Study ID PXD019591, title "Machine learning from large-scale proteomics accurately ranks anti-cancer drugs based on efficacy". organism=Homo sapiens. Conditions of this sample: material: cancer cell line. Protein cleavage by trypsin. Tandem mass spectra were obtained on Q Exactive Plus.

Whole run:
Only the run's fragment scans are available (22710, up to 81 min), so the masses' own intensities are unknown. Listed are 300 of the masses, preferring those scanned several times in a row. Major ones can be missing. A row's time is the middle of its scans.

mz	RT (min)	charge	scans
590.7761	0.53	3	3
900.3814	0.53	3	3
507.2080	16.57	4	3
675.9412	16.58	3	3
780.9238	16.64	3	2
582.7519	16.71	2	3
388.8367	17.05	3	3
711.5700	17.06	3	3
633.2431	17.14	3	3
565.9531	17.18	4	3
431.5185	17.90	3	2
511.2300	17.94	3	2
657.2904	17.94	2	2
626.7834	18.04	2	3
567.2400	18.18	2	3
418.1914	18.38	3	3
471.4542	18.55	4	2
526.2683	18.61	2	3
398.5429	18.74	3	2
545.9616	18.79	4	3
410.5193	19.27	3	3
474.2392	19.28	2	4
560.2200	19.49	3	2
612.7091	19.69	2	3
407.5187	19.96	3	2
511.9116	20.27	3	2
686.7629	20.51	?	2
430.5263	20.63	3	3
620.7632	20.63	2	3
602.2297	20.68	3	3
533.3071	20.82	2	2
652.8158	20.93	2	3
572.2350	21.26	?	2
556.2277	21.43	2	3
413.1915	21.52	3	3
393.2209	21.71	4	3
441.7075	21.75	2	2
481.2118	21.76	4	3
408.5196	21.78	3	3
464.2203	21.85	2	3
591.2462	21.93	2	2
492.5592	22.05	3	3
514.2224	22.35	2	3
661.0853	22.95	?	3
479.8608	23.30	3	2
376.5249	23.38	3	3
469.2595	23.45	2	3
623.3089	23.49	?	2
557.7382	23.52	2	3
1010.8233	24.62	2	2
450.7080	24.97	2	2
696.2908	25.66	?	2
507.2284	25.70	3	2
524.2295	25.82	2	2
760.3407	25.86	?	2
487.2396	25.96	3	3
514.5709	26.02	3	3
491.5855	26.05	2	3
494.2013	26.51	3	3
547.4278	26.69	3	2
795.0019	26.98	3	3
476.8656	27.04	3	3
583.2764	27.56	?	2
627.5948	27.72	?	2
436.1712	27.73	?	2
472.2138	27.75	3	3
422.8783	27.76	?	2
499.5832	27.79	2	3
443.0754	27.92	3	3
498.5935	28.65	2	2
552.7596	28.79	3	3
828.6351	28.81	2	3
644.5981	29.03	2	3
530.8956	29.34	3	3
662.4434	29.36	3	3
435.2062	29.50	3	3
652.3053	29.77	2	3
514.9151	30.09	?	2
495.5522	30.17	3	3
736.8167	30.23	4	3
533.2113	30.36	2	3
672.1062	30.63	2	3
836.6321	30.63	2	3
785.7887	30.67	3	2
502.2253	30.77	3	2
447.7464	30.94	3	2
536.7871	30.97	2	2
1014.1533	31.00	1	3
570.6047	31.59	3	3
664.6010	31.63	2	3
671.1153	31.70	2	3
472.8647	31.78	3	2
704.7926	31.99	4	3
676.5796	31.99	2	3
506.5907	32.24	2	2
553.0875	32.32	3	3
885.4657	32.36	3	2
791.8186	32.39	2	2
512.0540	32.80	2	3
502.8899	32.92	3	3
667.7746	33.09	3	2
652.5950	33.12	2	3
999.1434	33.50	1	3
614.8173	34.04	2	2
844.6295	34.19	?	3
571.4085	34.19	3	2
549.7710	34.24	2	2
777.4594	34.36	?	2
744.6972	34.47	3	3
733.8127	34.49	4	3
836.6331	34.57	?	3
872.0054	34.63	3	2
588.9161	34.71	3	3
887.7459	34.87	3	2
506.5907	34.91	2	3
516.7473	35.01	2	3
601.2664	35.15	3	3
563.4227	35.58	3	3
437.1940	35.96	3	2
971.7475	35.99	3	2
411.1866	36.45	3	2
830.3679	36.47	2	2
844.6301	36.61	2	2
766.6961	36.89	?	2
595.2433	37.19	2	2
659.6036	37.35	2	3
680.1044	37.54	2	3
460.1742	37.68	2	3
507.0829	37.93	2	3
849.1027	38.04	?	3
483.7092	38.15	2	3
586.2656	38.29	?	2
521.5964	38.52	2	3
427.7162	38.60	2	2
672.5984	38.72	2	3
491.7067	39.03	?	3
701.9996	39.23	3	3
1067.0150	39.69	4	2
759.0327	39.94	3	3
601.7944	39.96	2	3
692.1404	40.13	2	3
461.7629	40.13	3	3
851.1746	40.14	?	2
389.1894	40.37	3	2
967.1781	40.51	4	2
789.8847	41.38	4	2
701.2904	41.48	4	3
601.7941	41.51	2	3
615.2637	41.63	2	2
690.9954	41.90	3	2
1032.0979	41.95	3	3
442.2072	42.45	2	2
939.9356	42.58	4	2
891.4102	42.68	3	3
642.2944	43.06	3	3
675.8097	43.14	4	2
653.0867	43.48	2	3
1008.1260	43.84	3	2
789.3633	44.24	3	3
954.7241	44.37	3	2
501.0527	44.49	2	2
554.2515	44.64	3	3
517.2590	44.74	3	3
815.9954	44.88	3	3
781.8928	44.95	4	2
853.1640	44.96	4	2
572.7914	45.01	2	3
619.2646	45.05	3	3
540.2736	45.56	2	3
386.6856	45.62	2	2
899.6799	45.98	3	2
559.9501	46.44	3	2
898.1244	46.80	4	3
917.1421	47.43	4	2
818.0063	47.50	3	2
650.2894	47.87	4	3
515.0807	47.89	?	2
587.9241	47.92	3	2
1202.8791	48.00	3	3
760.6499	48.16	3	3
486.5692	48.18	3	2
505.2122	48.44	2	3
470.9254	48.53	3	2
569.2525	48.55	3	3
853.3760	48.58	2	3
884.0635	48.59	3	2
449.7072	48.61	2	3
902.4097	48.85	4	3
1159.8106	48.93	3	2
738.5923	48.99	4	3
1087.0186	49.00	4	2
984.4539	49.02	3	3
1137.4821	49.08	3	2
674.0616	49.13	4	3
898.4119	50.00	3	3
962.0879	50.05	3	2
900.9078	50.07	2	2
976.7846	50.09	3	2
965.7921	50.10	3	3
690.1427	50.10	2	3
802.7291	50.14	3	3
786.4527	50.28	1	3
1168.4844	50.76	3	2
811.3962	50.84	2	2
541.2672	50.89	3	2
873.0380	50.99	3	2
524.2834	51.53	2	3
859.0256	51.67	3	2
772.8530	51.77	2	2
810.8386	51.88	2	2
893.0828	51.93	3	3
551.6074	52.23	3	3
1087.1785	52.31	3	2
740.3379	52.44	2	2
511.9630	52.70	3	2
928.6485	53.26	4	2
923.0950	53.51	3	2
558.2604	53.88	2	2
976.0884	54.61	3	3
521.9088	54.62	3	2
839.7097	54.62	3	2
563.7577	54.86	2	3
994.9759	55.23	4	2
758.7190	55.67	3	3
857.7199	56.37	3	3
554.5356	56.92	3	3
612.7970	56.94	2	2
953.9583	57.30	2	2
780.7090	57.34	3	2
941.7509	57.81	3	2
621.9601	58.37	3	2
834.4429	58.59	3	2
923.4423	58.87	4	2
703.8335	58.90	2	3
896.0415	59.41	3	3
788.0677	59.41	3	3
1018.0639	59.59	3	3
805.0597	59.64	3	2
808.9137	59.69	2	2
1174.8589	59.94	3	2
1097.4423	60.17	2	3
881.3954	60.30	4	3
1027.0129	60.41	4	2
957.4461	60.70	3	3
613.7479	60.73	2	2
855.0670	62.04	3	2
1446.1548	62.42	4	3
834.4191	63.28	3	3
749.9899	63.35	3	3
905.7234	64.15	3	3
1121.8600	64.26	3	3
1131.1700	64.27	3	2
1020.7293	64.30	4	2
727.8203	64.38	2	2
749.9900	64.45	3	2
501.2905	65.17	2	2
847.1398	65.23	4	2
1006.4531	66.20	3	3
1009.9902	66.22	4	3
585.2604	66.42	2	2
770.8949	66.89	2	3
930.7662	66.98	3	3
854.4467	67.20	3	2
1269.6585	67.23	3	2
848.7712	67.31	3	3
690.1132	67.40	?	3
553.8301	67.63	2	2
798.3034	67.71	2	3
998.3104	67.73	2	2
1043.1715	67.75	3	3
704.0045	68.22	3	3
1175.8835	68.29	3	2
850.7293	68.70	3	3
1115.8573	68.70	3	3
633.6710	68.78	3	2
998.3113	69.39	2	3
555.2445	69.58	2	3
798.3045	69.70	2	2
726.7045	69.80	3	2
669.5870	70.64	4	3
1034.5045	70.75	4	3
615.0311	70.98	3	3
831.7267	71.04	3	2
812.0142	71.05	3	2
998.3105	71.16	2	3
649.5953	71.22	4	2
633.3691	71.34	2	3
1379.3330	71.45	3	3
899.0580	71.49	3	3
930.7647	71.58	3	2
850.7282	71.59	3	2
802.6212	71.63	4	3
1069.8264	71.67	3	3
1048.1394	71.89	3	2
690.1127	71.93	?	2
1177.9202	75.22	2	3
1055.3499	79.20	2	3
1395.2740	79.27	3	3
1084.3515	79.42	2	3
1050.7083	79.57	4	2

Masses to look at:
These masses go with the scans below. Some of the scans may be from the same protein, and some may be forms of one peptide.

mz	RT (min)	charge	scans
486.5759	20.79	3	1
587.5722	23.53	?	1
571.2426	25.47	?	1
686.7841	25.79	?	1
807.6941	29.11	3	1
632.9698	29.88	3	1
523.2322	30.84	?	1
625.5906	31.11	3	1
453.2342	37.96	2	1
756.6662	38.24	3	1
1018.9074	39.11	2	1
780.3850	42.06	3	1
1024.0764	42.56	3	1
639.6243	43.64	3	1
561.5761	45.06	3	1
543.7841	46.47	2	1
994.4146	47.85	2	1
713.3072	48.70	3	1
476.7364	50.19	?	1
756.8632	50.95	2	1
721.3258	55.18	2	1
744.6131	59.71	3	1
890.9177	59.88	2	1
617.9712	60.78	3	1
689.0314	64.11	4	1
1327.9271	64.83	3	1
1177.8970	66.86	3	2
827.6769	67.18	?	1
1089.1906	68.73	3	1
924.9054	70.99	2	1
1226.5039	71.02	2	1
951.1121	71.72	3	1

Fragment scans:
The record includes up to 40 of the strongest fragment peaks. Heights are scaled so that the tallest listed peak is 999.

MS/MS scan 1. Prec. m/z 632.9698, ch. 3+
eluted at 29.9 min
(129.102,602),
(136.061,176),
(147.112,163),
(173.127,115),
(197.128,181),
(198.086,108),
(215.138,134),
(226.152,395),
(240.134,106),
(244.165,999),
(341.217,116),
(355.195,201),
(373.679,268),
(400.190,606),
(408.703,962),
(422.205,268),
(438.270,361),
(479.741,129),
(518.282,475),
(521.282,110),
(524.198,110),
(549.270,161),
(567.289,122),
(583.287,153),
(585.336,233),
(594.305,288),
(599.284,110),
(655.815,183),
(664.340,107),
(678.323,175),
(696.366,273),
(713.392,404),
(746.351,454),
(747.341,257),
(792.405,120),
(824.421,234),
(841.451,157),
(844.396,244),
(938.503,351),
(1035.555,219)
Peak identities: {"147.112": "y_1", "244.165": "y_2", "585.336": "y_5", "713.392": "y_6", "841.451": "y_7", "938.503": "y_8", "1035.555": "y_9", "518.282": "y_9 2+", "567.289": "b_5", "129.102": "y_1-H2O", "226.152": "y_2-H2O", "355.195": "y_3-NH3", "696.366": "y_6-NH3", "824.421": "y_7-NH3", "198.086": "b_2-H2O", "678.323": "b_6-NH3", "479.741": "b_9-H3PO4 2+", "197.128": "int LT-H2O", "215.138": "int LT", "664.340": "int PPQQNV"}
Candidates: {"QSLTHQS(ph)PPQQNVQPK": 0.95}
Source protein: Bromodomain-containing protein 4 (BRD4, O60885)

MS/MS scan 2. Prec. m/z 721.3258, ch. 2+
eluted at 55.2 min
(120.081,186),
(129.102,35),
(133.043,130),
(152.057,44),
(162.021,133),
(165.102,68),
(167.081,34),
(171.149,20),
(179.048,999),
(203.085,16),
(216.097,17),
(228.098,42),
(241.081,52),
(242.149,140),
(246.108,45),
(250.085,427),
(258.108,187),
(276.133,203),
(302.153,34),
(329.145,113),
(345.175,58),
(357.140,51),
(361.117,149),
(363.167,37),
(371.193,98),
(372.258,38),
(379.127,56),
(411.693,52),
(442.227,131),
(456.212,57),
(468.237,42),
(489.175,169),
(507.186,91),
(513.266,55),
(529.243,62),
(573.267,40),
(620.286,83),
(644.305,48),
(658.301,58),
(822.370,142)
Peak identities: none made
Candidates: no confident match

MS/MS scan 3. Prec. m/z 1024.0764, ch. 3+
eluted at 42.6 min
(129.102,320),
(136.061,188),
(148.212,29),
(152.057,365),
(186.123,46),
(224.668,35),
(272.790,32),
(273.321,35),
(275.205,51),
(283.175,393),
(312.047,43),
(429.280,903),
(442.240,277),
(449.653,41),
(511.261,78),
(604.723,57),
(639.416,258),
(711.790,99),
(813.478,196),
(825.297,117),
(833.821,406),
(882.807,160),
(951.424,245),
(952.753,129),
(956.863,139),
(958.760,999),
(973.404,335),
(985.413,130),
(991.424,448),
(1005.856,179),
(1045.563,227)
Peak identities: {"275.205": "y_2", "429.280": "y_4", "639.416": "y_6", "813.478": "y_8", "1045.563": "y_10", "442.240": "b_4", "604.723": "b_10 2+", "129.102": "y_1-H2O", "951.424": "y_17-H3PO4 2+", "511.261": "b_5-H3PO4", "973.404": "b_9-H3PO4", "825.297": "b_14-H3PO4 2+", "882.807": "b_15-H3PO4 2+", "991.424": "parent-H3PO4 3+", "186.123": "int GK", "283.175": "int PGK"}
Candidates: {"GRLDS(ph)SEMDHS(ph)ENEDYTMSSPLPGKK": 0.55, "GRLDSS(ph)EMDHS(ph)ENEDYTMSSPLPGKK": 0.30}
Localization is not certain.
Source protein: Sister chromatid cohesion protein PDS5 homolog B (PDS5B, Q9NTI5)

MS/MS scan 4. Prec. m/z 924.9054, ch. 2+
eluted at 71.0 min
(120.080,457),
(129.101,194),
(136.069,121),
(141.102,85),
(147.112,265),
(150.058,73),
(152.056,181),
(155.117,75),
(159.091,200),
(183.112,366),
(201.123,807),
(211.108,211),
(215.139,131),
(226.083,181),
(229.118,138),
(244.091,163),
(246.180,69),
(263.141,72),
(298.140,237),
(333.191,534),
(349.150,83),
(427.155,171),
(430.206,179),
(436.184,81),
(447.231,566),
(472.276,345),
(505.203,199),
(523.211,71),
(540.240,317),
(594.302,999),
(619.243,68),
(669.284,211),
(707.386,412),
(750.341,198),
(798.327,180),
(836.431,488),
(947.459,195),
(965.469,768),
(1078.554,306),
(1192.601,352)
Peak identities: {"147.112": "y_1", "333.191": "y_2", "447.231": "y_3", "594.302": "y_4", "707.386": "y_5", "836.431": "y_6", "965.469": "y_7", "1078.554": "y_8", "1192.601": "y_9", "229.118": "b_2", "129.101": "y_1-H2O", "430.206": "y_3-NH3", "947.459": "y_7-H2O", "211.108": "b_2-H2O", "298.140": "b_3-H3PO4", "201.123": "a_2", "120.080": "Imm-F", "159.091": "Imm-W"}
Candidates: {"EVS(ph)SSSNLEEIFNWK": 0.40, "EVSS(ph)SSNLEEIFNWK": 0.30, "EVSSS(ph)SNLEEIFNWK": 0.20, "EVSSSS(ph)NLEEIFNWK": 0.10}
Localization is not certain.
Source protein: Protein ABHD15 (ABHD15, Q6UXT9)

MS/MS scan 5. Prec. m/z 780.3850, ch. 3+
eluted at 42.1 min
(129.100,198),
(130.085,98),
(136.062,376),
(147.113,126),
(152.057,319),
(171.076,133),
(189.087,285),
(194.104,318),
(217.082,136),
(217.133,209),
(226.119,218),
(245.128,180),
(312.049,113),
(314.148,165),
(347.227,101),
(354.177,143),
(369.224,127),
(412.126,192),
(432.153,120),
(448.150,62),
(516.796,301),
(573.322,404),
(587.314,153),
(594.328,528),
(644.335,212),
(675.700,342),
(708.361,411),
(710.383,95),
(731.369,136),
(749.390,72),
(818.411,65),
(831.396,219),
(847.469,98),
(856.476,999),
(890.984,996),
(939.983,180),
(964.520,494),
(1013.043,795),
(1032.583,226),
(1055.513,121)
Peak identities: {"147.113": "y_1", "347.227": "y_3", "573.322": "y_5", "710.383": "y_6", "1032.583": "y_9", "516.796": "y_9 2+", "856.476": "y_15 2+", "939.983": "y_16 2+", "708.361": "y_18 3+", "217.082": "b_2", "129.100": "y_1-H2O", "130.085": "y_1-NH3", "847.469": "y_15-H2O 2+", "890.984": "y_16-H3PO4 2+", "964.520": "y_17-H3PO4 2+", "1013.043": "y_18-H3PO4 2+", "189.087": "a_2", "217.133": "int PF-CO", "245.128": "int PF", "412.126": "int PFS(ph)"}
Candidates: {"SEPFS(ph)PSLRPEPPKHPESIK": 0.80, "SEPFSPS(ph)LRPEPPKHPESIK": 0.05}
Localization is not certain.
Source protein: Bromodomain-containing protein 4 (BRD4, O60885)

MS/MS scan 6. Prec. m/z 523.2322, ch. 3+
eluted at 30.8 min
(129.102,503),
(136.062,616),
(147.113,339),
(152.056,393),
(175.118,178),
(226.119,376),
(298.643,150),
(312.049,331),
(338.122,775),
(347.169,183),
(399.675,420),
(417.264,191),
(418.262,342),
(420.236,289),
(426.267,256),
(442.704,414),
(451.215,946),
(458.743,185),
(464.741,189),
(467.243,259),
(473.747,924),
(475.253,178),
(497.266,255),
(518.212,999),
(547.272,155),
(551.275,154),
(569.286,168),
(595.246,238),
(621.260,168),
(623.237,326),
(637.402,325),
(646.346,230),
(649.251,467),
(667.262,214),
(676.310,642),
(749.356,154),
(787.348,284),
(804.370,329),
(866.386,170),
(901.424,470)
Peak identities: {"147.113": "y_1", "547.272": "y_5", "676.310": "y_6", "804.370": "y_7", "901.424": "y_8", "451.215": "y_8 2+", "338.122": "b_2", "667.262": "b_5", "129.102": "y_1-H2O", "787.348": "y_7-NH3", "442.704": "y_8-NH3 2+", "518.212": "b_4-H2O", "569.286": "b_5-H3PO4", "649.251": "b_5-H2O", "226.119": "int PQ"}
Candidates: {"RT(ph)PTMPQEEAAEK": 0.99}
Source protein: a variant or close relative of Cyclin-dependent kinase 12 (CDK12, Q9NYV4)

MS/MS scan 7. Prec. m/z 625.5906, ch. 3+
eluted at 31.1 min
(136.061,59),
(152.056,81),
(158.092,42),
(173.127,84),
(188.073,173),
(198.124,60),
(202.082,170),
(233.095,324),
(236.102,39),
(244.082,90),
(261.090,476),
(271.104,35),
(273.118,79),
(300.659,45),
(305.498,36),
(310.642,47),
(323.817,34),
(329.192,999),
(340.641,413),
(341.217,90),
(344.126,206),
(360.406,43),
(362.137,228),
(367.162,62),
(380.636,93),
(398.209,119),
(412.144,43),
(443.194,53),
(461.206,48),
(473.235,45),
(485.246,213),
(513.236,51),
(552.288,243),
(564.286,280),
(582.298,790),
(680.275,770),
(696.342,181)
Peak identities: {"329.192": "y_3", "680.275": "y_6", "340.641": "y_6 2+", "261.090": "b_2", "362.137": "b_3", "461.206": "b_4", "158.092": "y_1-NH3", "485.246": "y_5-H3PO4", "582.298": "y_6-H3PO4", "696.342": "y_7-H3PO4", "344.126": "b_3-H2O", "443.194": "b_4-H2O", "233.095": "a_2", "202.082": "int SN", "273.118": "int SNA"}
Candidates: {"METVSNASSSSNPSS(ph)PGR": 0.85, "METVSNASSSSNPS(ph)SPGR": 0.05}
Localization is not certain.
Source protein: Sister chromatid cohesion protein PDS5 homolog B (PDS5B, Q9NTI5)

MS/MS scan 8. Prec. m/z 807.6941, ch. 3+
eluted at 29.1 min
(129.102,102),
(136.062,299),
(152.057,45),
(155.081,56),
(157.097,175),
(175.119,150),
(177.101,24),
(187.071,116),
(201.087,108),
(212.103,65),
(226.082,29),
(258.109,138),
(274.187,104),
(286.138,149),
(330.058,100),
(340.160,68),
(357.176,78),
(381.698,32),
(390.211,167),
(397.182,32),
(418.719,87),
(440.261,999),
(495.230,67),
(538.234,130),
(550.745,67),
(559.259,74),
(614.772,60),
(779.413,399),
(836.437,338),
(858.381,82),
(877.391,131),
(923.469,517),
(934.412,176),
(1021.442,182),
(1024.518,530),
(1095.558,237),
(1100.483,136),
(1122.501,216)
Peak identities: {"175.119": "y_1", "274.187": "y_2", "538.234": "y_4", "877.391": "y_7", "934.412": "y_8", "1021.442": "y_9", "1122.501": "y_10", "157.097": "b_2", "286.138": "b_3", "357.176": "b_4", "858.381": "b_8", "1100.483": "b_10", "550.745": "b_10 2+", "614.772": "b_11 2+", "440.261": "y_4-H3PO4", "779.413": "y_7-H3PO4", "390.211": "y_7-H3PO4 2+", "836.437": "y_8-H3PO4", "418.719": "y_8-H3PO4 2+", "923.469": "y_9-H3PO4", "1024.518": "y_10-H3PO4", "1095.558": "y_11-H3PO4", "129.102": "a_2", "155.081": "int GP", "187.071": "int GE", "201.087": "int EA", "212.103": "int PN", "258.109": "int GEA", "340.160": "int PNQ", "397.182": "int GPNQ"}
Candidates: {"VGEAEDKENQQATSGPNQPS(ph)VR": 0.99}
Source protein: Y-box-binding protein 3 (YBX3, P16989)

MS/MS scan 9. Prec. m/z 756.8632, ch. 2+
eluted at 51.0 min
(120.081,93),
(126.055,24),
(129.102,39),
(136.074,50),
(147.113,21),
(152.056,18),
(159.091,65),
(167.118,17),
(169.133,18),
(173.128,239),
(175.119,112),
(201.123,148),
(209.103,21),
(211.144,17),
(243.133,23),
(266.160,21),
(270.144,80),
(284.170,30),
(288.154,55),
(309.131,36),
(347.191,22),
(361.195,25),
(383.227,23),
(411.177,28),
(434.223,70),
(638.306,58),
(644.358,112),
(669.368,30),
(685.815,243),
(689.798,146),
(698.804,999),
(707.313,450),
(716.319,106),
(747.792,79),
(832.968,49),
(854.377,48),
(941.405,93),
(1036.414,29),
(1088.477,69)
Peak identities: {"147.113": "y_1", "347.191": "y_3", "434.223": "y_4", "644.358": "y_6", "201.123": "b_2", "288.154": "b_3", "129.102": "y_1-H2O", "270.144": "b_3-H2O", "383.227": "b_4-H2O", "173.128": "a_2"}
Candidates: {"SLSLEATS(ph)PLSAEK": 0.65, "SLSLEAT(ph)SPLSAEK": 0.20}
Localization is not certain.
Source protein: Partner and localizer of BRCA2 (PALB2, Q86YC2)

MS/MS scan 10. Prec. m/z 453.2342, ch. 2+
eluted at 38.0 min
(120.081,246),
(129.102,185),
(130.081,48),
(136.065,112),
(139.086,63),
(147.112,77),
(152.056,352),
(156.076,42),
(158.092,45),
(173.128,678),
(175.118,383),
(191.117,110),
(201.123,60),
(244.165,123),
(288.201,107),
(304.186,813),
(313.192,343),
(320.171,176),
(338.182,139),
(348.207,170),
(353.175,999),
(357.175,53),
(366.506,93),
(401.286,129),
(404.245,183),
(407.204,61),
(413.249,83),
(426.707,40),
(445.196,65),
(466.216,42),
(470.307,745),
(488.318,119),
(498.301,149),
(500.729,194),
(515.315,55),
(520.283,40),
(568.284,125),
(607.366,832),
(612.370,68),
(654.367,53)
Peak identities: {"175.118": "y_1", "288.201": "y_2", "401.286": "y_3", "568.284": "y_4", "353.175": "y_5 2+", "201.123": "b_2", "338.182": "b_3", "158.092": "y_1-NH3", "470.307": "y_4-H3PO4", "607.366": "y_5-H3PO4", "304.186": "y_5-H3PO4 2+", "320.171": "b_3-H2O", "407.204": "b_4-H3PO4", "520.283": "b_5-H3PO4", "357.175": "b_6-H2O 2+", "173.128": "a_2", "404.245": "parent-H3PO4 2+"}
Candidates: {"SLHS(ph)IIR": 0.90}
Source protein: Tubulin--tyrosine ligase-like protein 12 (TTLL12, Q14166)

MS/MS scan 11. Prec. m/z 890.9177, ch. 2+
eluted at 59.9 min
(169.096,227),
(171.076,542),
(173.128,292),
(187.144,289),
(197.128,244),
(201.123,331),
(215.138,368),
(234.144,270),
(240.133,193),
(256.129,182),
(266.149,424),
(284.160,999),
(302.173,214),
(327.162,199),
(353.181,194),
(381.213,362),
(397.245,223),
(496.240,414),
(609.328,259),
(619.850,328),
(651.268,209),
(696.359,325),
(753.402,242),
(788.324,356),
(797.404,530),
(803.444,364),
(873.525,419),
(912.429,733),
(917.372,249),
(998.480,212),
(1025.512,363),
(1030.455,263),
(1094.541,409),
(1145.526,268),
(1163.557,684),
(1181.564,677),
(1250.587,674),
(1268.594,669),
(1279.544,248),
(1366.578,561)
Peak identities: {"234.144": "y_2", "381.213": "y_3", "496.240": "y_4", "609.328": "y_5", "696.359": "y_6", "797.404": "y_7", "912.429": "y_8", "1025.512": "y_9", "1279.544": "y_11", "1366.578": "y_12", "215.138": "b_2", "302.173": "b_3", "1094.541": "y_10-H3PO4", "1181.564": "y_11-H3PO4", "1268.594": "y_12-H3PO4", "197.128": "b_2-H2O", "284.160": "b_3-H2O", "397.245": "b_4-H2O", "187.144": "a_2", "173.128": "int SL-CO", "201.123": "int SL"}
Candidates: {"ITSLSSS(ph)LDTSLDFSK": 0.85, "ITSLSS(ph)SLDTSLDFSK": 0.10}
Localization is not certain.
Source protein: UV radiation resistance-associated gene protein (UVRAG, Q9P2Y5)

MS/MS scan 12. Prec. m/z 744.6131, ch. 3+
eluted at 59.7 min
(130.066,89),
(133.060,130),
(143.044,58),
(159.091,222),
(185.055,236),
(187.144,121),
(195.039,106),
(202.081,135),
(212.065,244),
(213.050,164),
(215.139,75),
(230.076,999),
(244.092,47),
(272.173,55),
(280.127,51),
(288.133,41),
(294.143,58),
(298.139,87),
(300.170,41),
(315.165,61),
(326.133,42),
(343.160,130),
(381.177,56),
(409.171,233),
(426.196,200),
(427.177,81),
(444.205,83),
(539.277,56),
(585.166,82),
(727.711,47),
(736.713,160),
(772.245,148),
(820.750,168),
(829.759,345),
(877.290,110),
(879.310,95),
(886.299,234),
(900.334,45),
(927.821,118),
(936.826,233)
Peak identities: none made
Candidates: {"YLSADSGDADDS(ph)DADLGS(ph)AVK": 0.20, "YLS(ph)ADSGDADDSDADLGS(ph)AVK": 0.15, "YLSADS(ph)GDADDSDADLGS(ph)AVK": 0.10}
Localization is not certain.
Source protein: Transcription termination factor 1 (TTF1, Q15361), if the peptide is right

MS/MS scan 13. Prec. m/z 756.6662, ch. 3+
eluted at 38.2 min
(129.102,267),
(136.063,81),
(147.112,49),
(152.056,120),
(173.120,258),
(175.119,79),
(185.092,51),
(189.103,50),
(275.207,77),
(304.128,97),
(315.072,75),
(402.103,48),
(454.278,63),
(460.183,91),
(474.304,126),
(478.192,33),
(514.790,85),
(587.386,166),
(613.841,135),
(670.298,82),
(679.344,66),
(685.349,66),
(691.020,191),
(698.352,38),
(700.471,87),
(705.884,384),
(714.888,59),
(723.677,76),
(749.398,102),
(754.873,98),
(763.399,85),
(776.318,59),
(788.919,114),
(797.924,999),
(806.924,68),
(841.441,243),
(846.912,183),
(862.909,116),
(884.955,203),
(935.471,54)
Peak identities: {"175.119": "y_1", "754.873": "y_13 2+", "846.912": "y_15 2+", "315.072": "b_2", "402.103": "b_3", "454.278": "y_4-H2O", "514.790": "y_9-H3PO4 2+", "613.841": "y_11-H3PO4 2+", "705.884": "y_13-H3PO4 2+", "749.398": "y_14-H3PO4 2+", "797.924": "y_15-H3PO4 2+", "841.441": "y_16-H3PO4 2+", "884.955": "y_17-H3PO4 2+", "304.128": "b_3-H3PO4", "478.192": "b_5-H3PO4", "185.092": "int SP"}
Candidates: {"S(ph)FSSSPSPSPTPS(ph)PHRPSIR": 0.35, "S(ph)FSSSPSPSPTPSPHRPS(ph)IR": 0.30, "SFS(ph)SSPSPSPTPS(ph)PHRPSIR": 0.10, "SFS(ph)SSPSPSPTPSPHRPS(ph)IR": 0.10}
Localization is not certain.
Source protein: Zinc finger CCCH domain-containing protein 18 (ZC3H18, Q86VM9)

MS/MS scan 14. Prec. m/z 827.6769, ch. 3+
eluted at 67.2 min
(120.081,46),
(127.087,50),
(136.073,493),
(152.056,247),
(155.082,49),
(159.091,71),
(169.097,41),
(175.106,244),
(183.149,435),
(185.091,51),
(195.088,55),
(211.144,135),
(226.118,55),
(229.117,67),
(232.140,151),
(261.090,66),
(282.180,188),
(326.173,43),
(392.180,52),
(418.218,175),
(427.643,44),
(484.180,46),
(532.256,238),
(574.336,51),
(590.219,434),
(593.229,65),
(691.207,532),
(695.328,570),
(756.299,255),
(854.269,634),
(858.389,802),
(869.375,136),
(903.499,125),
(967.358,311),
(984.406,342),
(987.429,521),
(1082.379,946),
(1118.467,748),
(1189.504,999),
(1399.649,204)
Peak identities: {"232.140": "y_2", "418.218": "y_3", "532.256": "y_4", "695.328": "y_5", "858.389": "y_6", "987.429": "y_7", "1118.467": "y_8", "1189.504": "y_9", "1399.649": "y_11", "195.088": "b_2", "691.207": "b_6", "854.269": "b_7", "427.643": "b_7 2+", "967.358": "b_8", "484.180": "b_8 2+", "1082.379": "b_9", "590.219": "b_10 2+", "593.229": "b_6-H3PO4", "756.299": "b_7-H3PO4", "869.375": "b_8-H3PO4", "984.406": "b_9-H3PO4", "183.149": "int PI-CO", "211.144": "int PI", "229.117": "int ID", "261.090": "int ME", "282.180": "int PIA", "326.173": "int IDP", "392.180": "int YID", "136.073": "Imm-Y", "159.091": "Imm-W"}
Candidates: {"HGS(ph)EEAYIDPIAMEYYNWGR": 0.99}
Source protein: Linker for activation of T-cells family member 2 (LAT2, Q9GZY6)

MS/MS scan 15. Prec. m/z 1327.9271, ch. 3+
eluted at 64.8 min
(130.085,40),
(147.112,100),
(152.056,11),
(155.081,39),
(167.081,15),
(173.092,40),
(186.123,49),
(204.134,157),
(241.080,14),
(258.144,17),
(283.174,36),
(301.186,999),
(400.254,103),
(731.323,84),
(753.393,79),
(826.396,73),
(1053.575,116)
Peak identities: {"147.112": "y_1", "204.134": "y_2", "301.186": "y_3", "400.254": "y_4", "1053.575": "y_10", "173.092": "b_2", "731.323": "b_8", "130.085": "y_1-NH3", "186.123": "y_2-H2O", "283.174": "y_3-H2O", "155.081": "b_2-H2O", "826.396": "b_9-H2O", "258.144": "int TGV"}
Candidates: {"TAGEDTGVIYPSVEDSQEVC(cam)TTSFSTS(ph)PPSQLMVPGK": 0.30, "TAGEDTGVIYPSVEDSQEVC(cam)TTSFS(ph)TSPPSQLMVPGK": 0.05}
Localization is not certain.
Source protein: Isoform 2 of Autophagy-related protein 13 (ATG13, O75143-2) (or a close relative), if the peptide is right

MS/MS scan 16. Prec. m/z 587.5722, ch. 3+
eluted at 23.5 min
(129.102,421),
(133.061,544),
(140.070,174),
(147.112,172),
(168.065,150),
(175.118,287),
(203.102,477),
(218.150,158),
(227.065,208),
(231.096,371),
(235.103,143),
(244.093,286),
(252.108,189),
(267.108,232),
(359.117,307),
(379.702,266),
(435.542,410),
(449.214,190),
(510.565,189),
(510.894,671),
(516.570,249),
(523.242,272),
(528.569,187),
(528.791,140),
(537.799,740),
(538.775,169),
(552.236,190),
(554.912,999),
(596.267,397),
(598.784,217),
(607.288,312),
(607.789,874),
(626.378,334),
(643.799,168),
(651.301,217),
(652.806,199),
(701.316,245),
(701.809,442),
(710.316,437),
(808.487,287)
Peak identities: {"175.118": "y_1", "701.809": "y_11 2+", "244.093": "b_2", "359.117": "b_3", "379.702": "y_6-H3PO4 2+", "596.267": "y_10-H3PO4 2+", "652.806": "y_11-H3PO4 2+", "710.316": "y_12-H3PO4 2+", "227.065": "b_2-NH3", "554.912": "parent-H3PO4 3+"}
Candidates: {"DQDLASC(cam)DRDRSS(ph)R": 0.45, "DQDLASC(cam)DRDRS(ph)SR": 0.40}
Localization is not certain.
Source protein: Putative RNA-binding protein Luc7-like 2 (LUC7L2, Q9Y383)

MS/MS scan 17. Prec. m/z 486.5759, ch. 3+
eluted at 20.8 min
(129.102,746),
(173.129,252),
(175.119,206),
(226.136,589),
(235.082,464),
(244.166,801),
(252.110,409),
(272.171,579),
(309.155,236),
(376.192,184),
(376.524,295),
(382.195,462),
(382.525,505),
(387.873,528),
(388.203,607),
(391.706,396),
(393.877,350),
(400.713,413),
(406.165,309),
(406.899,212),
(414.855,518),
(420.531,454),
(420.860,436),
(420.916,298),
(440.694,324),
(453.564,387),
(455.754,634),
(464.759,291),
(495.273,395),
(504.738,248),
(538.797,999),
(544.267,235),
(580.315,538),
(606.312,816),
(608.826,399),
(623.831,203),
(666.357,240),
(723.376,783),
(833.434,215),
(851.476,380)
Peak identities: {"244.166": "y_2", "666.357": "y_6", "723.376": "y_7", "851.476": "y_8", "538.797": "y_10 2+", "129.102": "y_1-H2O", "580.315": "y_11-H3PO4 2+", "623.831": "y_12-H3PO4 2+", "173.129": "a_2"}
Candidates: {"LST(ph)PQKGPSTHPK": 0.95}
Source protein: Male-specific lethal 1 homolog (MSL1, Q68DK7)

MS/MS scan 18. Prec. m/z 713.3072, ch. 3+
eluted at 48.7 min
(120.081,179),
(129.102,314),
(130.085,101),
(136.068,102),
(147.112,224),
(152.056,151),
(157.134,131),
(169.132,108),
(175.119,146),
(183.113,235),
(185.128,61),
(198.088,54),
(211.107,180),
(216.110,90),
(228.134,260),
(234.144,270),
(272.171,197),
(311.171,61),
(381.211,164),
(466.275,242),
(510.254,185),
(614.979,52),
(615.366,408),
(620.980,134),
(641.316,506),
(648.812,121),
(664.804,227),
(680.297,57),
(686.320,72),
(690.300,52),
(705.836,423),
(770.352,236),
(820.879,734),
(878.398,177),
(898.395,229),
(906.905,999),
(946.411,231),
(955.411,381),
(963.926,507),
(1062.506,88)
Peak identities: {"147.112": "y_1", "234.144": "y_2", "381.211": "y_3", "510.254": "y_4", "690.300": "y_11 2+", "228.134": "b_2", "129.102": "y_1-H2O", "130.085": "y_1-NH3", "641.316": "y_11-H3PO4 2+", "705.836": "y_12-H3PO4 2+", "770.352": "y_13-H3PO4 2+", "820.879": "y_14-H3PO4 2+", "878.398": "y_15-H3PO4 2+", "906.905": "y_16-H3PO4 2+", "963.926": "y_17-H3PO4 2+", "211.107": "b_2-NH3", "664.804": "b_12-H2O 2+", "120.081": "Imm-F"}
Candidates: {"LNGDTEEGFNRLS(ph)DEFSK": 0.99}
Source protein: ATP-dependent RNA helicase DDX50 (DDX50, Q9BQ39)

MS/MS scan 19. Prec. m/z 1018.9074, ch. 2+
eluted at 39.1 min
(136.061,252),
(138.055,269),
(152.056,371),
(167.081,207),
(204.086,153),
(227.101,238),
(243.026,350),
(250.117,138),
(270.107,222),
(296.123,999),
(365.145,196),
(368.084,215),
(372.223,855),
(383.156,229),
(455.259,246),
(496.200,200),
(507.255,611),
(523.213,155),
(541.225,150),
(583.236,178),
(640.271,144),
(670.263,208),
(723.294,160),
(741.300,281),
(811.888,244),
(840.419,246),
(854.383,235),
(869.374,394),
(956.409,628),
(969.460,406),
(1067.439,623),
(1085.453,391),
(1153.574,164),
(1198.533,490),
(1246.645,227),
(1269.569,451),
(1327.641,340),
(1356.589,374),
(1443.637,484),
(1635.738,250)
Peak identities: {"372.223": "y_3", "640.271": "y_5", "869.374": "y_7", "956.409": "y_8", "1085.453": "y_9", "1198.533": "y_10", "1269.569": "y_11", "1356.589": "y_12", "1443.637": "y_13", "368.084": "b_3", "455.259": "y_4-H3PO4", "1067.439": "y_9-H2O", "270.107": "b_3-H3PO4", "496.200": "b_5-H3PO4", "583.236": "b_6-H3PO4", "670.263": "b_7-H3PO4", "741.300": "b_8-H3PO4", "854.383": "b_9-H3PO4", "227.101": "int PE"}
Candidates: {"AES(ph)PESSAIESTQST(ph)PQK": 0.90, "AES(ph)PESSAIESTQS(ph)TPQK": 0.10}
Localization is not certain.
Source protein: Sister chromatid cohesion protein PDS5 homolog B (PDS5B, Q9NTI5)

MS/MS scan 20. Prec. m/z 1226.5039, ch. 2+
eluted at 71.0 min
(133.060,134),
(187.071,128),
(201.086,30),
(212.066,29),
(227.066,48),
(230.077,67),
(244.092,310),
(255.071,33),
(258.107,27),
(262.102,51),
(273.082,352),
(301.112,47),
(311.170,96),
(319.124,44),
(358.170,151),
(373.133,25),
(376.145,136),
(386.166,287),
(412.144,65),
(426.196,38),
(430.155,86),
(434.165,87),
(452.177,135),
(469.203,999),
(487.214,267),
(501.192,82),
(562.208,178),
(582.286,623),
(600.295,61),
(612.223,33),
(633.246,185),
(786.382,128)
Peak identities: {"133.060": "y_1", "262.102": "y_2", "319.124": "y_3", "376.145": "y_4", "562.208": "y_6", "633.246": "y_7", "273.082": "b_2", "386.166": "b_3", "487.214": "b_4", "600.295": "b_5", "786.382": "b_6", "244.092": "y_2-H2O", "301.112": "y_3-H2O", "255.071": "b_2-H2O", "469.203": "b_4-H2O", "582.286": "b_5-H2O", "358.170": "a_3", "187.071": "int GE", "201.086": "int EA", "258.107": "int EAG", "373.133": "int GDEA", "430.155": "int QGDE"}
Candidates: {"(carb)-DNLTLWTSDTQGDEAEAGEGGEN": 0.90}
Source protein: 14-3-3 protein zeta/delta (YWHAZ, P63104)

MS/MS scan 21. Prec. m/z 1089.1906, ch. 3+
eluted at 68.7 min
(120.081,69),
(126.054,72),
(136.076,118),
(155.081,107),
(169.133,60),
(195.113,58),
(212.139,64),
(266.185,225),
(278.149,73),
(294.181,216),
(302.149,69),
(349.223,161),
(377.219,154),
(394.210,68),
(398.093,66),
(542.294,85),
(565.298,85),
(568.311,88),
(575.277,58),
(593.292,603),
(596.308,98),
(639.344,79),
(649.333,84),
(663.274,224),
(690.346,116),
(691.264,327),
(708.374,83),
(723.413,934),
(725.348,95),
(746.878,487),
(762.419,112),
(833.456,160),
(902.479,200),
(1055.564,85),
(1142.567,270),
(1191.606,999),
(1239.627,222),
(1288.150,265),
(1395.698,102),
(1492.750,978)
Peak identities: {"723.413": "y_7", "1191.606": "y_12", "596.308": "y_12 2+", "1395.698": "y_14", "1492.750": "y_15", "746.878": "y_15 2+", "1142.567": "y_22 2+", "1239.627": "y_24 2+", "1288.150": "y_25 2+", "398.093": "b_3", "691.264": "b_6", "833.456": "y_9-H2O", "593.292": "b_6-H3PO4", "690.346": "b_7-H3PO4", "663.274": "a_6", "155.081": "int PG", "195.113": "int PP", "294.181": "int PPV", "302.149": "int PGF", "542.294": "int PPYLA", "568.311": "int PPPYL", "639.344": "int PPPYLA", "649.333": "int PPPPPY", "120.081": "Imm-F", "136.076": "Imm-Y"}
Candidates: {"SET(ph)PPVPPPPPYLASYPGFPENGAPGPPISR": 0.45, "S(ph)ETPPVPPPPPYLASYPGFPENGAPGPPISR": 0.45}
Localization is not certain.
Source protein: Protein PRRC2A (PRRC2A, P48634)

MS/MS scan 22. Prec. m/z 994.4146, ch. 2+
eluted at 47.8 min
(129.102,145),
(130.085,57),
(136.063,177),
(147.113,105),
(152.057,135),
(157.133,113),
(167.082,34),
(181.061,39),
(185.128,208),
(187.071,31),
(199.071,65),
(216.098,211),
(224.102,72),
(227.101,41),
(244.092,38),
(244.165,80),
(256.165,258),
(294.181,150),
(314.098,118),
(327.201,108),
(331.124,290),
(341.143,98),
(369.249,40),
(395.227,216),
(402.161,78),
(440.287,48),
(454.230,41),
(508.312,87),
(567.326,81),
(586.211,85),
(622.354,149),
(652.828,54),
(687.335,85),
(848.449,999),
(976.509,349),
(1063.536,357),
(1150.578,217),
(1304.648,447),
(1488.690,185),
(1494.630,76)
Peak identities: {"147.113": "y_1", "294.181": "y_2", "395.227": "y_3", "508.312": "y_4", "622.354": "y_5", "848.449": "y_7", "976.509": "y_9", "1063.536": "y_10", "1150.578": "y_11", "1304.648": "y_13", "652.828": "y_13 2+", "216.098": "b_2", "331.124": "b_3", "402.161": "b_4", "129.102": "y_1-H2O", "130.085": "y_1-NH3", "687.335": "y_14-H3PO4 2+", "1488.690": "y_15-H3PO4", "199.071": "b_2-NH3", "314.098": "b_3-NH3", "586.211": "b_6-H3PO4", "187.071": "int DA", "227.101": "int PE", "244.092": "int QD", "341.143": "int PEN", "454.230": "int PENL"}
Candidates: {"SQDADS(ph)PGSSGAPENLTFK": 0.99}
Source protein: Afadin (AFDN, P55196)

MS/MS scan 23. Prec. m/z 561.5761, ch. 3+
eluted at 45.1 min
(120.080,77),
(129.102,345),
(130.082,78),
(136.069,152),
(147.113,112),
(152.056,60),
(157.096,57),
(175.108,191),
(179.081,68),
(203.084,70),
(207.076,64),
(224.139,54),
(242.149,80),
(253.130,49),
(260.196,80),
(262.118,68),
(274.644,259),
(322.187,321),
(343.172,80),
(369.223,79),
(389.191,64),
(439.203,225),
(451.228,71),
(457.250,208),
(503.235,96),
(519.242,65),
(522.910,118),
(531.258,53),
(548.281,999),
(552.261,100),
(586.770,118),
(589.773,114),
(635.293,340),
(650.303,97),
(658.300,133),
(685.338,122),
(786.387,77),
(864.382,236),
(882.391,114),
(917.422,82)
Peak identities: {"322.187": "y_2", "451.228": "y_3", "548.281": "y_4", "274.644": "y_4 2+", "685.338": "y_5", "343.172": "y_5 2+", "786.387": "y_6", "917.422": "y_7", "589.773": "y_9 2+", "658.300": "y_10 2+", "439.203": "y_10 3+", "531.258": "y_4-NH3", "262.118": "int NF", "120.080": "Imm-F"}
Candidates: {"S(ph)SIHNFMTHPEFR": 0.55, "SS(ph)IHNFMTHPEFR": 0.45}
Localization is not certain.
Source protein: Plasma membrane calcium-transporting ATPase 1 (ATP2B1, P20020)

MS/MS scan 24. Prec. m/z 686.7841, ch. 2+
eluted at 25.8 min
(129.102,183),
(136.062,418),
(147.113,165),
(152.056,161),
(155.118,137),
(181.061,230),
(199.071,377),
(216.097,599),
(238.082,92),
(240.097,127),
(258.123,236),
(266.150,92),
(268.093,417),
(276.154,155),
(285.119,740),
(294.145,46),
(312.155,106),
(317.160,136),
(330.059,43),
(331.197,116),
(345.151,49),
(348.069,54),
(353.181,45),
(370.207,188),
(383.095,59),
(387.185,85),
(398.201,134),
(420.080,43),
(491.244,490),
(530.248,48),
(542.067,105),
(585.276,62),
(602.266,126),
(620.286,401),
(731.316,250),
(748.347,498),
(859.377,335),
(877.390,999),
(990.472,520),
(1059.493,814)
Peak identities: {"147.113": "y_1", "276.154": "y_2", "491.244": "y_4", "620.286": "y_5", "748.347": "y_6", "877.390": "y_7", "990.472": "y_8", "216.097": "b_2", "383.095": "b_3", "129.102": "y_1-H2O", "387.185": "y_3-NH3", "731.316": "y_6-NH3", "859.377": "y_7-H2O", "1059.493": "y_9-H3PO4", "530.248": "y_9-H3PO4 2+", "199.071": "b_2-NH3", "285.119": "b_3-H3PO4", "398.201": "b_4-H3PO4"}
Candidates: {"SQS(ph)IEQESQEK": 0.99}
Source protein: Pre-mRNA-splicing factor 38B (PRPF38B, Q5VTL8)

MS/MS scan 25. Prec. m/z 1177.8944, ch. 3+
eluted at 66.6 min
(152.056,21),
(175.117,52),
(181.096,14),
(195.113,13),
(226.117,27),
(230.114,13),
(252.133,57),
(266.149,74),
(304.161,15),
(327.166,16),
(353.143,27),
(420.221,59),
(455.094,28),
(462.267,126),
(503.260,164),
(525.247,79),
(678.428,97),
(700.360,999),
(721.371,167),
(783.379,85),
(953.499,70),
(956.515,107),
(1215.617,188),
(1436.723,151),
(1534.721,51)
Peak identities: {"175.117": "y_1", "304.161": "y_2", "700.360": "y_6", "1534.721": "y_14", "525.247": "b_6", "721.371": "b_8", "1215.617": "b_14", "953.499": "y_9-H3PO4", "1436.723": "y_14-H3PO4", "195.113": "int PP", "226.117": "int PAG", "230.114": "int AGT", "252.133": "int PPG", "266.149": "int PPA", "327.166": "int PAGT", "420.221": "int PAPPG", "462.267": "int PPAPV"}
Candidates: {"GAMPPAPVPAGTPAPPGPATMMPDGTLGLT(ph)PPTTER": 0.60}
Source protein: Non-POU domain-containing octamer-binding protein (NONO, Q15233), if the peptide is right

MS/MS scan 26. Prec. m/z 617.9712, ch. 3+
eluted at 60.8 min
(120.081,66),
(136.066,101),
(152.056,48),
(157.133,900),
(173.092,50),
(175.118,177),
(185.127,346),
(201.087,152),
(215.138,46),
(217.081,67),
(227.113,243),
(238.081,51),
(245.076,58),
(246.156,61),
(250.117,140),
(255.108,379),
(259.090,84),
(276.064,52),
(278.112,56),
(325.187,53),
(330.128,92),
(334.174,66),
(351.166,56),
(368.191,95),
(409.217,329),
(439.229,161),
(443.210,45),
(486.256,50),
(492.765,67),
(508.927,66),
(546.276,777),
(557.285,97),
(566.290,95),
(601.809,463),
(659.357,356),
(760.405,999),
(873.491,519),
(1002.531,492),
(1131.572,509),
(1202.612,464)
Peak identities: {"175.118": "y_1", "246.156": "y_2", "409.217": "y_3", "546.276": "y_4", "659.357": "y_5", "760.405": "y_6", "873.491": "y_7", "1002.531": "y_8", "1131.572": "y_9", "566.290": "y_9 2+", "1202.612": "y_10", "601.809": "y_10 2+", "185.127": "b_2", "492.765": "y_8-H2O 2+", "557.285": "y_9-H2O 2+", "368.191": "b_4-H3PO4", "439.229": "b_5-H3PO4", "157.133": "a_2", "173.092": "int AE-CO", "201.087": "int AE", "215.138": "int IT", "259.090": "int EE", "330.128": "int AEE", "443.210": "int LAEE"}
Candidates: {"ALNS(ph)ALAEEITLHYAR": 0.99}
Source protein: Protein phosphatase 1 regulatory subunit 3F (PPP1R3F, Q6ZSY5)

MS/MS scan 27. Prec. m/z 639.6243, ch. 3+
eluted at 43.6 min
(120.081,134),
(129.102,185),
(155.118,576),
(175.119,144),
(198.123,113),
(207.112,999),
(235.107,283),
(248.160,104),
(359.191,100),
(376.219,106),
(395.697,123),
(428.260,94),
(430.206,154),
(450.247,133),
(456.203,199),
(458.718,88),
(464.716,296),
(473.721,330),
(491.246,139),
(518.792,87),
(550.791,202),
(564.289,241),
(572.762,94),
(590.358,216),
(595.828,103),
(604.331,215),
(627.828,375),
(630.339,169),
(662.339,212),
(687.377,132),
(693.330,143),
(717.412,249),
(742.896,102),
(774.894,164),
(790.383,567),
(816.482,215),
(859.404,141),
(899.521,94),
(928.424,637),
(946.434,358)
Peak identities: {"248.160": "y_2", "376.219": "y_3", "491.246": "y_4", "604.331": "y_5", "717.412": "y_6", "816.482": "y_7", "550.791": "y_9 2+", "627.828": "y_11 2+", "129.102": "y_1-H2O", "359.191": "y_3-NH3", "899.521": "y_8-CH4SO", "518.792": "y_9-CH4SO 2+", "595.828": "y_11-CH4SO 2+", "662.339": "y_12-H3PO4 2+"}
Candidates: {"IS(ph)SKS(ph)PGHM(ox)VILDQTK": 0.60, "ISS(ph)KS(ph)PGHM(ox)VILDQTK": 0.35}
Localization is not certain.
Source protein: SAFB-like transcription modulator (SLTM, Q9NWH9)

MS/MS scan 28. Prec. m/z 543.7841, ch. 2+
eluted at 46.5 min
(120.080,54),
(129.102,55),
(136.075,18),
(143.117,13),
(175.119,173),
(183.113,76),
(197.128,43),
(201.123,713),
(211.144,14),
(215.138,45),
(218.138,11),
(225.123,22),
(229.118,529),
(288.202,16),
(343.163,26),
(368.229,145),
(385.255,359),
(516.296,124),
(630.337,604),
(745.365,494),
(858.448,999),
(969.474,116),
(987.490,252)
Peak identities: {"175.119": "y_1", "288.202": "y_2", "385.255": "y_3", "516.296": "y_4", "630.337": "y_5", "745.365": "y_6", "858.448": "y_7", "987.490": "y_8", "229.118": "b_2", "368.229": "y_3-NH3", "969.474": "y_8-H2O", "201.123": "a_2", "211.144": "int PL", "343.163": "int LDN"}
Candidates: {"VELDNMPLR": 0.99}
Source protein: Non-POU domain-containing octamer-binding protein (NONO, Q15233)

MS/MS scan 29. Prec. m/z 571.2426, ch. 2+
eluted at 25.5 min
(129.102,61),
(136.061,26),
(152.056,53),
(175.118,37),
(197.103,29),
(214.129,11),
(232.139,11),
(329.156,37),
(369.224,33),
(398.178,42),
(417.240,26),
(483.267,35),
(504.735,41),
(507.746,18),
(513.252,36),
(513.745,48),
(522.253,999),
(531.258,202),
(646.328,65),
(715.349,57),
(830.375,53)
Peak identities: {"175.118": "y_1", "369.224": "y_3", "483.267": "y_5", "646.328": "y_6", "214.129": "b_2", "329.156": "b_3", "715.349": "y_7-H3PO4", "830.375": "y_8-H3PO4", "197.103": "b_2-NH3", "398.178": "b_4-H3PO4", "522.253": "parent-H3PO4 2+"}
Candidates: {"GRDS(ph)YGGPPR": 0.99}
Source protein: RNA-binding motif protein, X chromosome (RBMX, P38159) (or a close relative)

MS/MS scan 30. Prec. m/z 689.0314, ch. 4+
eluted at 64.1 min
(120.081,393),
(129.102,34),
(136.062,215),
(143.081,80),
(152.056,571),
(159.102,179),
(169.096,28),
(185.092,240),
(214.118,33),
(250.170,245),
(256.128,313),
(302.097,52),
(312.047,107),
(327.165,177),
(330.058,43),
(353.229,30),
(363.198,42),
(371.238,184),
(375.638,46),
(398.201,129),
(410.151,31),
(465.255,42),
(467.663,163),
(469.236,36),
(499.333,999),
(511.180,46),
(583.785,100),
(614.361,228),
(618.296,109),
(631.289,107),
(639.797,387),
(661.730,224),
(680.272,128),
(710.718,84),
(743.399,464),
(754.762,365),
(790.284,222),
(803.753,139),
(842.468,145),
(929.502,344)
Peak identities: {"499.333": "y_4", "250.170": "y_4 2+", "614.361": "y_5", "743.399": "y_6", "842.468": "y_7", "929.502": "y_8", "465.255": "y_8 2+", "143.081": "b_2", "214.118": "b_3", "129.102": "y_1-H2O", "363.198": "y_6-H2O 2+", "302.097": "int DAD", "353.229": "int PVR", "120.081": "Imm-F"}
Candidates: {"AAAAAAAGDS(ph)DS(ph)WDADAFSVEDPVRK": 0.90}
Source protein: Eukaryotic translation initiation factor 3 subunit J (EIF3J, O75822)

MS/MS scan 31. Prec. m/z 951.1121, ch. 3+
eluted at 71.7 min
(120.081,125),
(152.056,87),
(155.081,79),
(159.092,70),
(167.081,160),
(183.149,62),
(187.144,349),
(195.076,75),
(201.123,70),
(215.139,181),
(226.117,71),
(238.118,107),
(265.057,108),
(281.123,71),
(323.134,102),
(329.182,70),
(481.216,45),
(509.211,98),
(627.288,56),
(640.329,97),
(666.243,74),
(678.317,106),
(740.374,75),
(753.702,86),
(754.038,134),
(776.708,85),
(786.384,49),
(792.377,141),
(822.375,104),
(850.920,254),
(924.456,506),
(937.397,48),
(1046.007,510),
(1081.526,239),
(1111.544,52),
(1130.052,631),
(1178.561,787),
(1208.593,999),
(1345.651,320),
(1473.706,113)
Peak identities: {"627.288": "y_5", "740.374": "y_6", "1111.544": "y_9", "1208.593": "y_10", "1345.651": "y_11", "1473.706": "y_12", "850.920": "y_14 2+", "924.456": "y_15 2+", "1046.007": "y_17 2+", "1081.526": "y_18 2+", "1130.052": "y_19 2+", "215.139": "b_2", "329.182": "b_3", "822.375": "b_14 2+", "792.377": "y_13-H2O 2+", "187.144": "a_2", "226.117": "int PAG", "265.057": "int PS(ph)", "120.081": "Imm-F", "159.092": "Imm-W"}
Candidates: {"TLNPS(ph)PAGWFVQQHPELELMSSFR": 0.99}
Source protein: Serine/threonine-protein kinase 11-interacting protein (STK11IP, Q8N1F8)

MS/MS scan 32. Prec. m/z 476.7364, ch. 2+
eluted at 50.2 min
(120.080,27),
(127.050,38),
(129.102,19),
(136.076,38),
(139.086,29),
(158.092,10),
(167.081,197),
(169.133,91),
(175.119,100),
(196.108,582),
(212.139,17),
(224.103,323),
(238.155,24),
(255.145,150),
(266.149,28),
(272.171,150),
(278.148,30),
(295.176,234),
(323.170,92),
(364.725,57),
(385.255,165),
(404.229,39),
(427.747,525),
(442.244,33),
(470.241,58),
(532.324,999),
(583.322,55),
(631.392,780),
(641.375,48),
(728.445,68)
Peak identities: {"175.119": "y_1", "272.171": "y_2", "385.255": "y_3", "532.324": "y_4", "631.392": "y_5", "728.445": "y_6", "364.725": "y_6 2+", "158.092": "y_1-NH3", "255.145": "y_2-NH3", "127.050": "b_2-H3PO4", "224.103": "b_3-H3PO4", "323.170": "b_4-H3PO4", "470.241": "b_5-H3PO4", "583.322": "b_6-H3PO4", "427.747": "parent-H3PO4 2+", "120.080": "Imm-F"}
Candidates: {"GS(ph)PVFLPR": 0.99}
Source protein: Cyclin-dependent kinase 12 (CDK12, Q9NYV4)

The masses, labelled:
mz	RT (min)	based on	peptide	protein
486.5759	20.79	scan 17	LST(ph)PQKGPSTHPK	MSL1
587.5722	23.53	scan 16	DQDLASC(cam)DRDRSS(ph)R (site uncertain)	LUC7L2
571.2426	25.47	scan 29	GRDS(ph)YGGPPR	RBMX (or a close relative)
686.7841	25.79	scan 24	SQS(ph)IEQESQEK	PRPF38B
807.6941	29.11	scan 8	VGEAEDKENQQATSGPNQPS(ph)VR	YBX3
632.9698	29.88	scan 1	QSLTHQS(ph)PPQQNVQPK	BRD4
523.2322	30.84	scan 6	RT(ph)PTMPQEEAAEK	a variant or close relative of CDK12
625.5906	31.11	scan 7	METVSNASSSSNPSS(ph)PGR (site uncertain)	PDS5B
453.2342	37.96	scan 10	SLHS(ph)IIR	TTLL12
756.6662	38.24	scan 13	S(ph)FSSSPSPSPTPS(ph)PHRPSIR (site uncertain)	ZC3H18
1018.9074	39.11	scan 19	AES(ph)PESSAIESTQST(ph)PQK (site uncertain)	PDS5B
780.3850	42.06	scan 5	SEPFS(ph)PSLRPEPPKHPESIK (site uncertain)	BRD4
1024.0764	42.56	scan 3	GRLDS(ph)SEMDHS(ph)ENEDYTMSSPLPGKK (site uncertain)	PDS5B
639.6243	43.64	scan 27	IS(ph)SKS(ph)PGHM(ox)VILDQTK (site uncertain)	SLTM
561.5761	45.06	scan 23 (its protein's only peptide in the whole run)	S(ph)SIHNFMTHPEFR (site uncertain)	ATP2B1 (rests on one peptide)
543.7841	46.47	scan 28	VELDNMPLR	NONO
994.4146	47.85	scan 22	SQDADS(ph)PGSSGAPENLTFK	AFDN
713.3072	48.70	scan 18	LNGDTEEGFNRLS(ph)DEFSK	DDX50
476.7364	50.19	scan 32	GS(ph)PVFLPR	CDK12
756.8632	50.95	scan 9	SLSLEATS(ph)PLSAEK (site uncertain)	PALB2
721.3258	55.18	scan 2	unlabelled	-
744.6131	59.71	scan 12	YLSADSGDADDS(ph)DADLGS(ph)AVK (only a guess)	TTF1, if the peptide is right
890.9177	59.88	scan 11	ITSLSSS(ph)LDTSLDFSK (site uncertain)	UVRAG
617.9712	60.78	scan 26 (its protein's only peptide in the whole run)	ALNS(ph)ALAEEITLHYAR	PPP1R3F (rests on one peptide)
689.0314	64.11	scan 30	AAAAAAAGDS(ph)DS(ph)WDADAFSVEDPVRK	EIF3J
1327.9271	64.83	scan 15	TAGEDTGVIYPSVEDSQEVC(cam)TTSFSTS(ph)PPSQLMVPGK (only a guess)	ATG13 (or a close relative), if the peptide is right
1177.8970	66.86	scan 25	GAMPPAPVPAGTPAPPGPATMMPDGTLGLT(ph)PPTTER (uncertain)	NONO, if the peptide is right
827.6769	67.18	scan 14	HGS(ph)EEAYIDPIAMEYYNWGR	LAT2
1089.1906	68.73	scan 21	SET(ph)PPVPPPPPYLASYPGFPENGAPGPPISR (site uncertain)	PRRC2A
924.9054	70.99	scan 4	EVS(ph)SSSNLEEIFNWK (site uncertain)	ABHD15
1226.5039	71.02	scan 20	(carb)-DNLTLWTSDTQGDEAEAGEGGEN	YWHAZ
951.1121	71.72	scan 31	TLNPS(ph)PAGWFVQQHPELELMSSFR	STK11IP

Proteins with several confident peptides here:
- Scans 1 and 5: 2 peptides of Bromodomain-containing protein 4 (BRD4, O60885). These scans cover residues 1077-1092 and 1122-1141 of its 1362 residues.
- Scans 3, 7 and 19: 3 peptides of Sister chromatid cohesion protein PDS5 homolog B (PDS5B, Q9NTI5). These scans cover residues 1152-1169, 1172-1197 and 1356-1373 of its 1447 residues.
- Scans 6 and 32: 2 peptides of Cyclin-dependent kinase 12 (CDK12, Q9NYV4) or of its close relatives.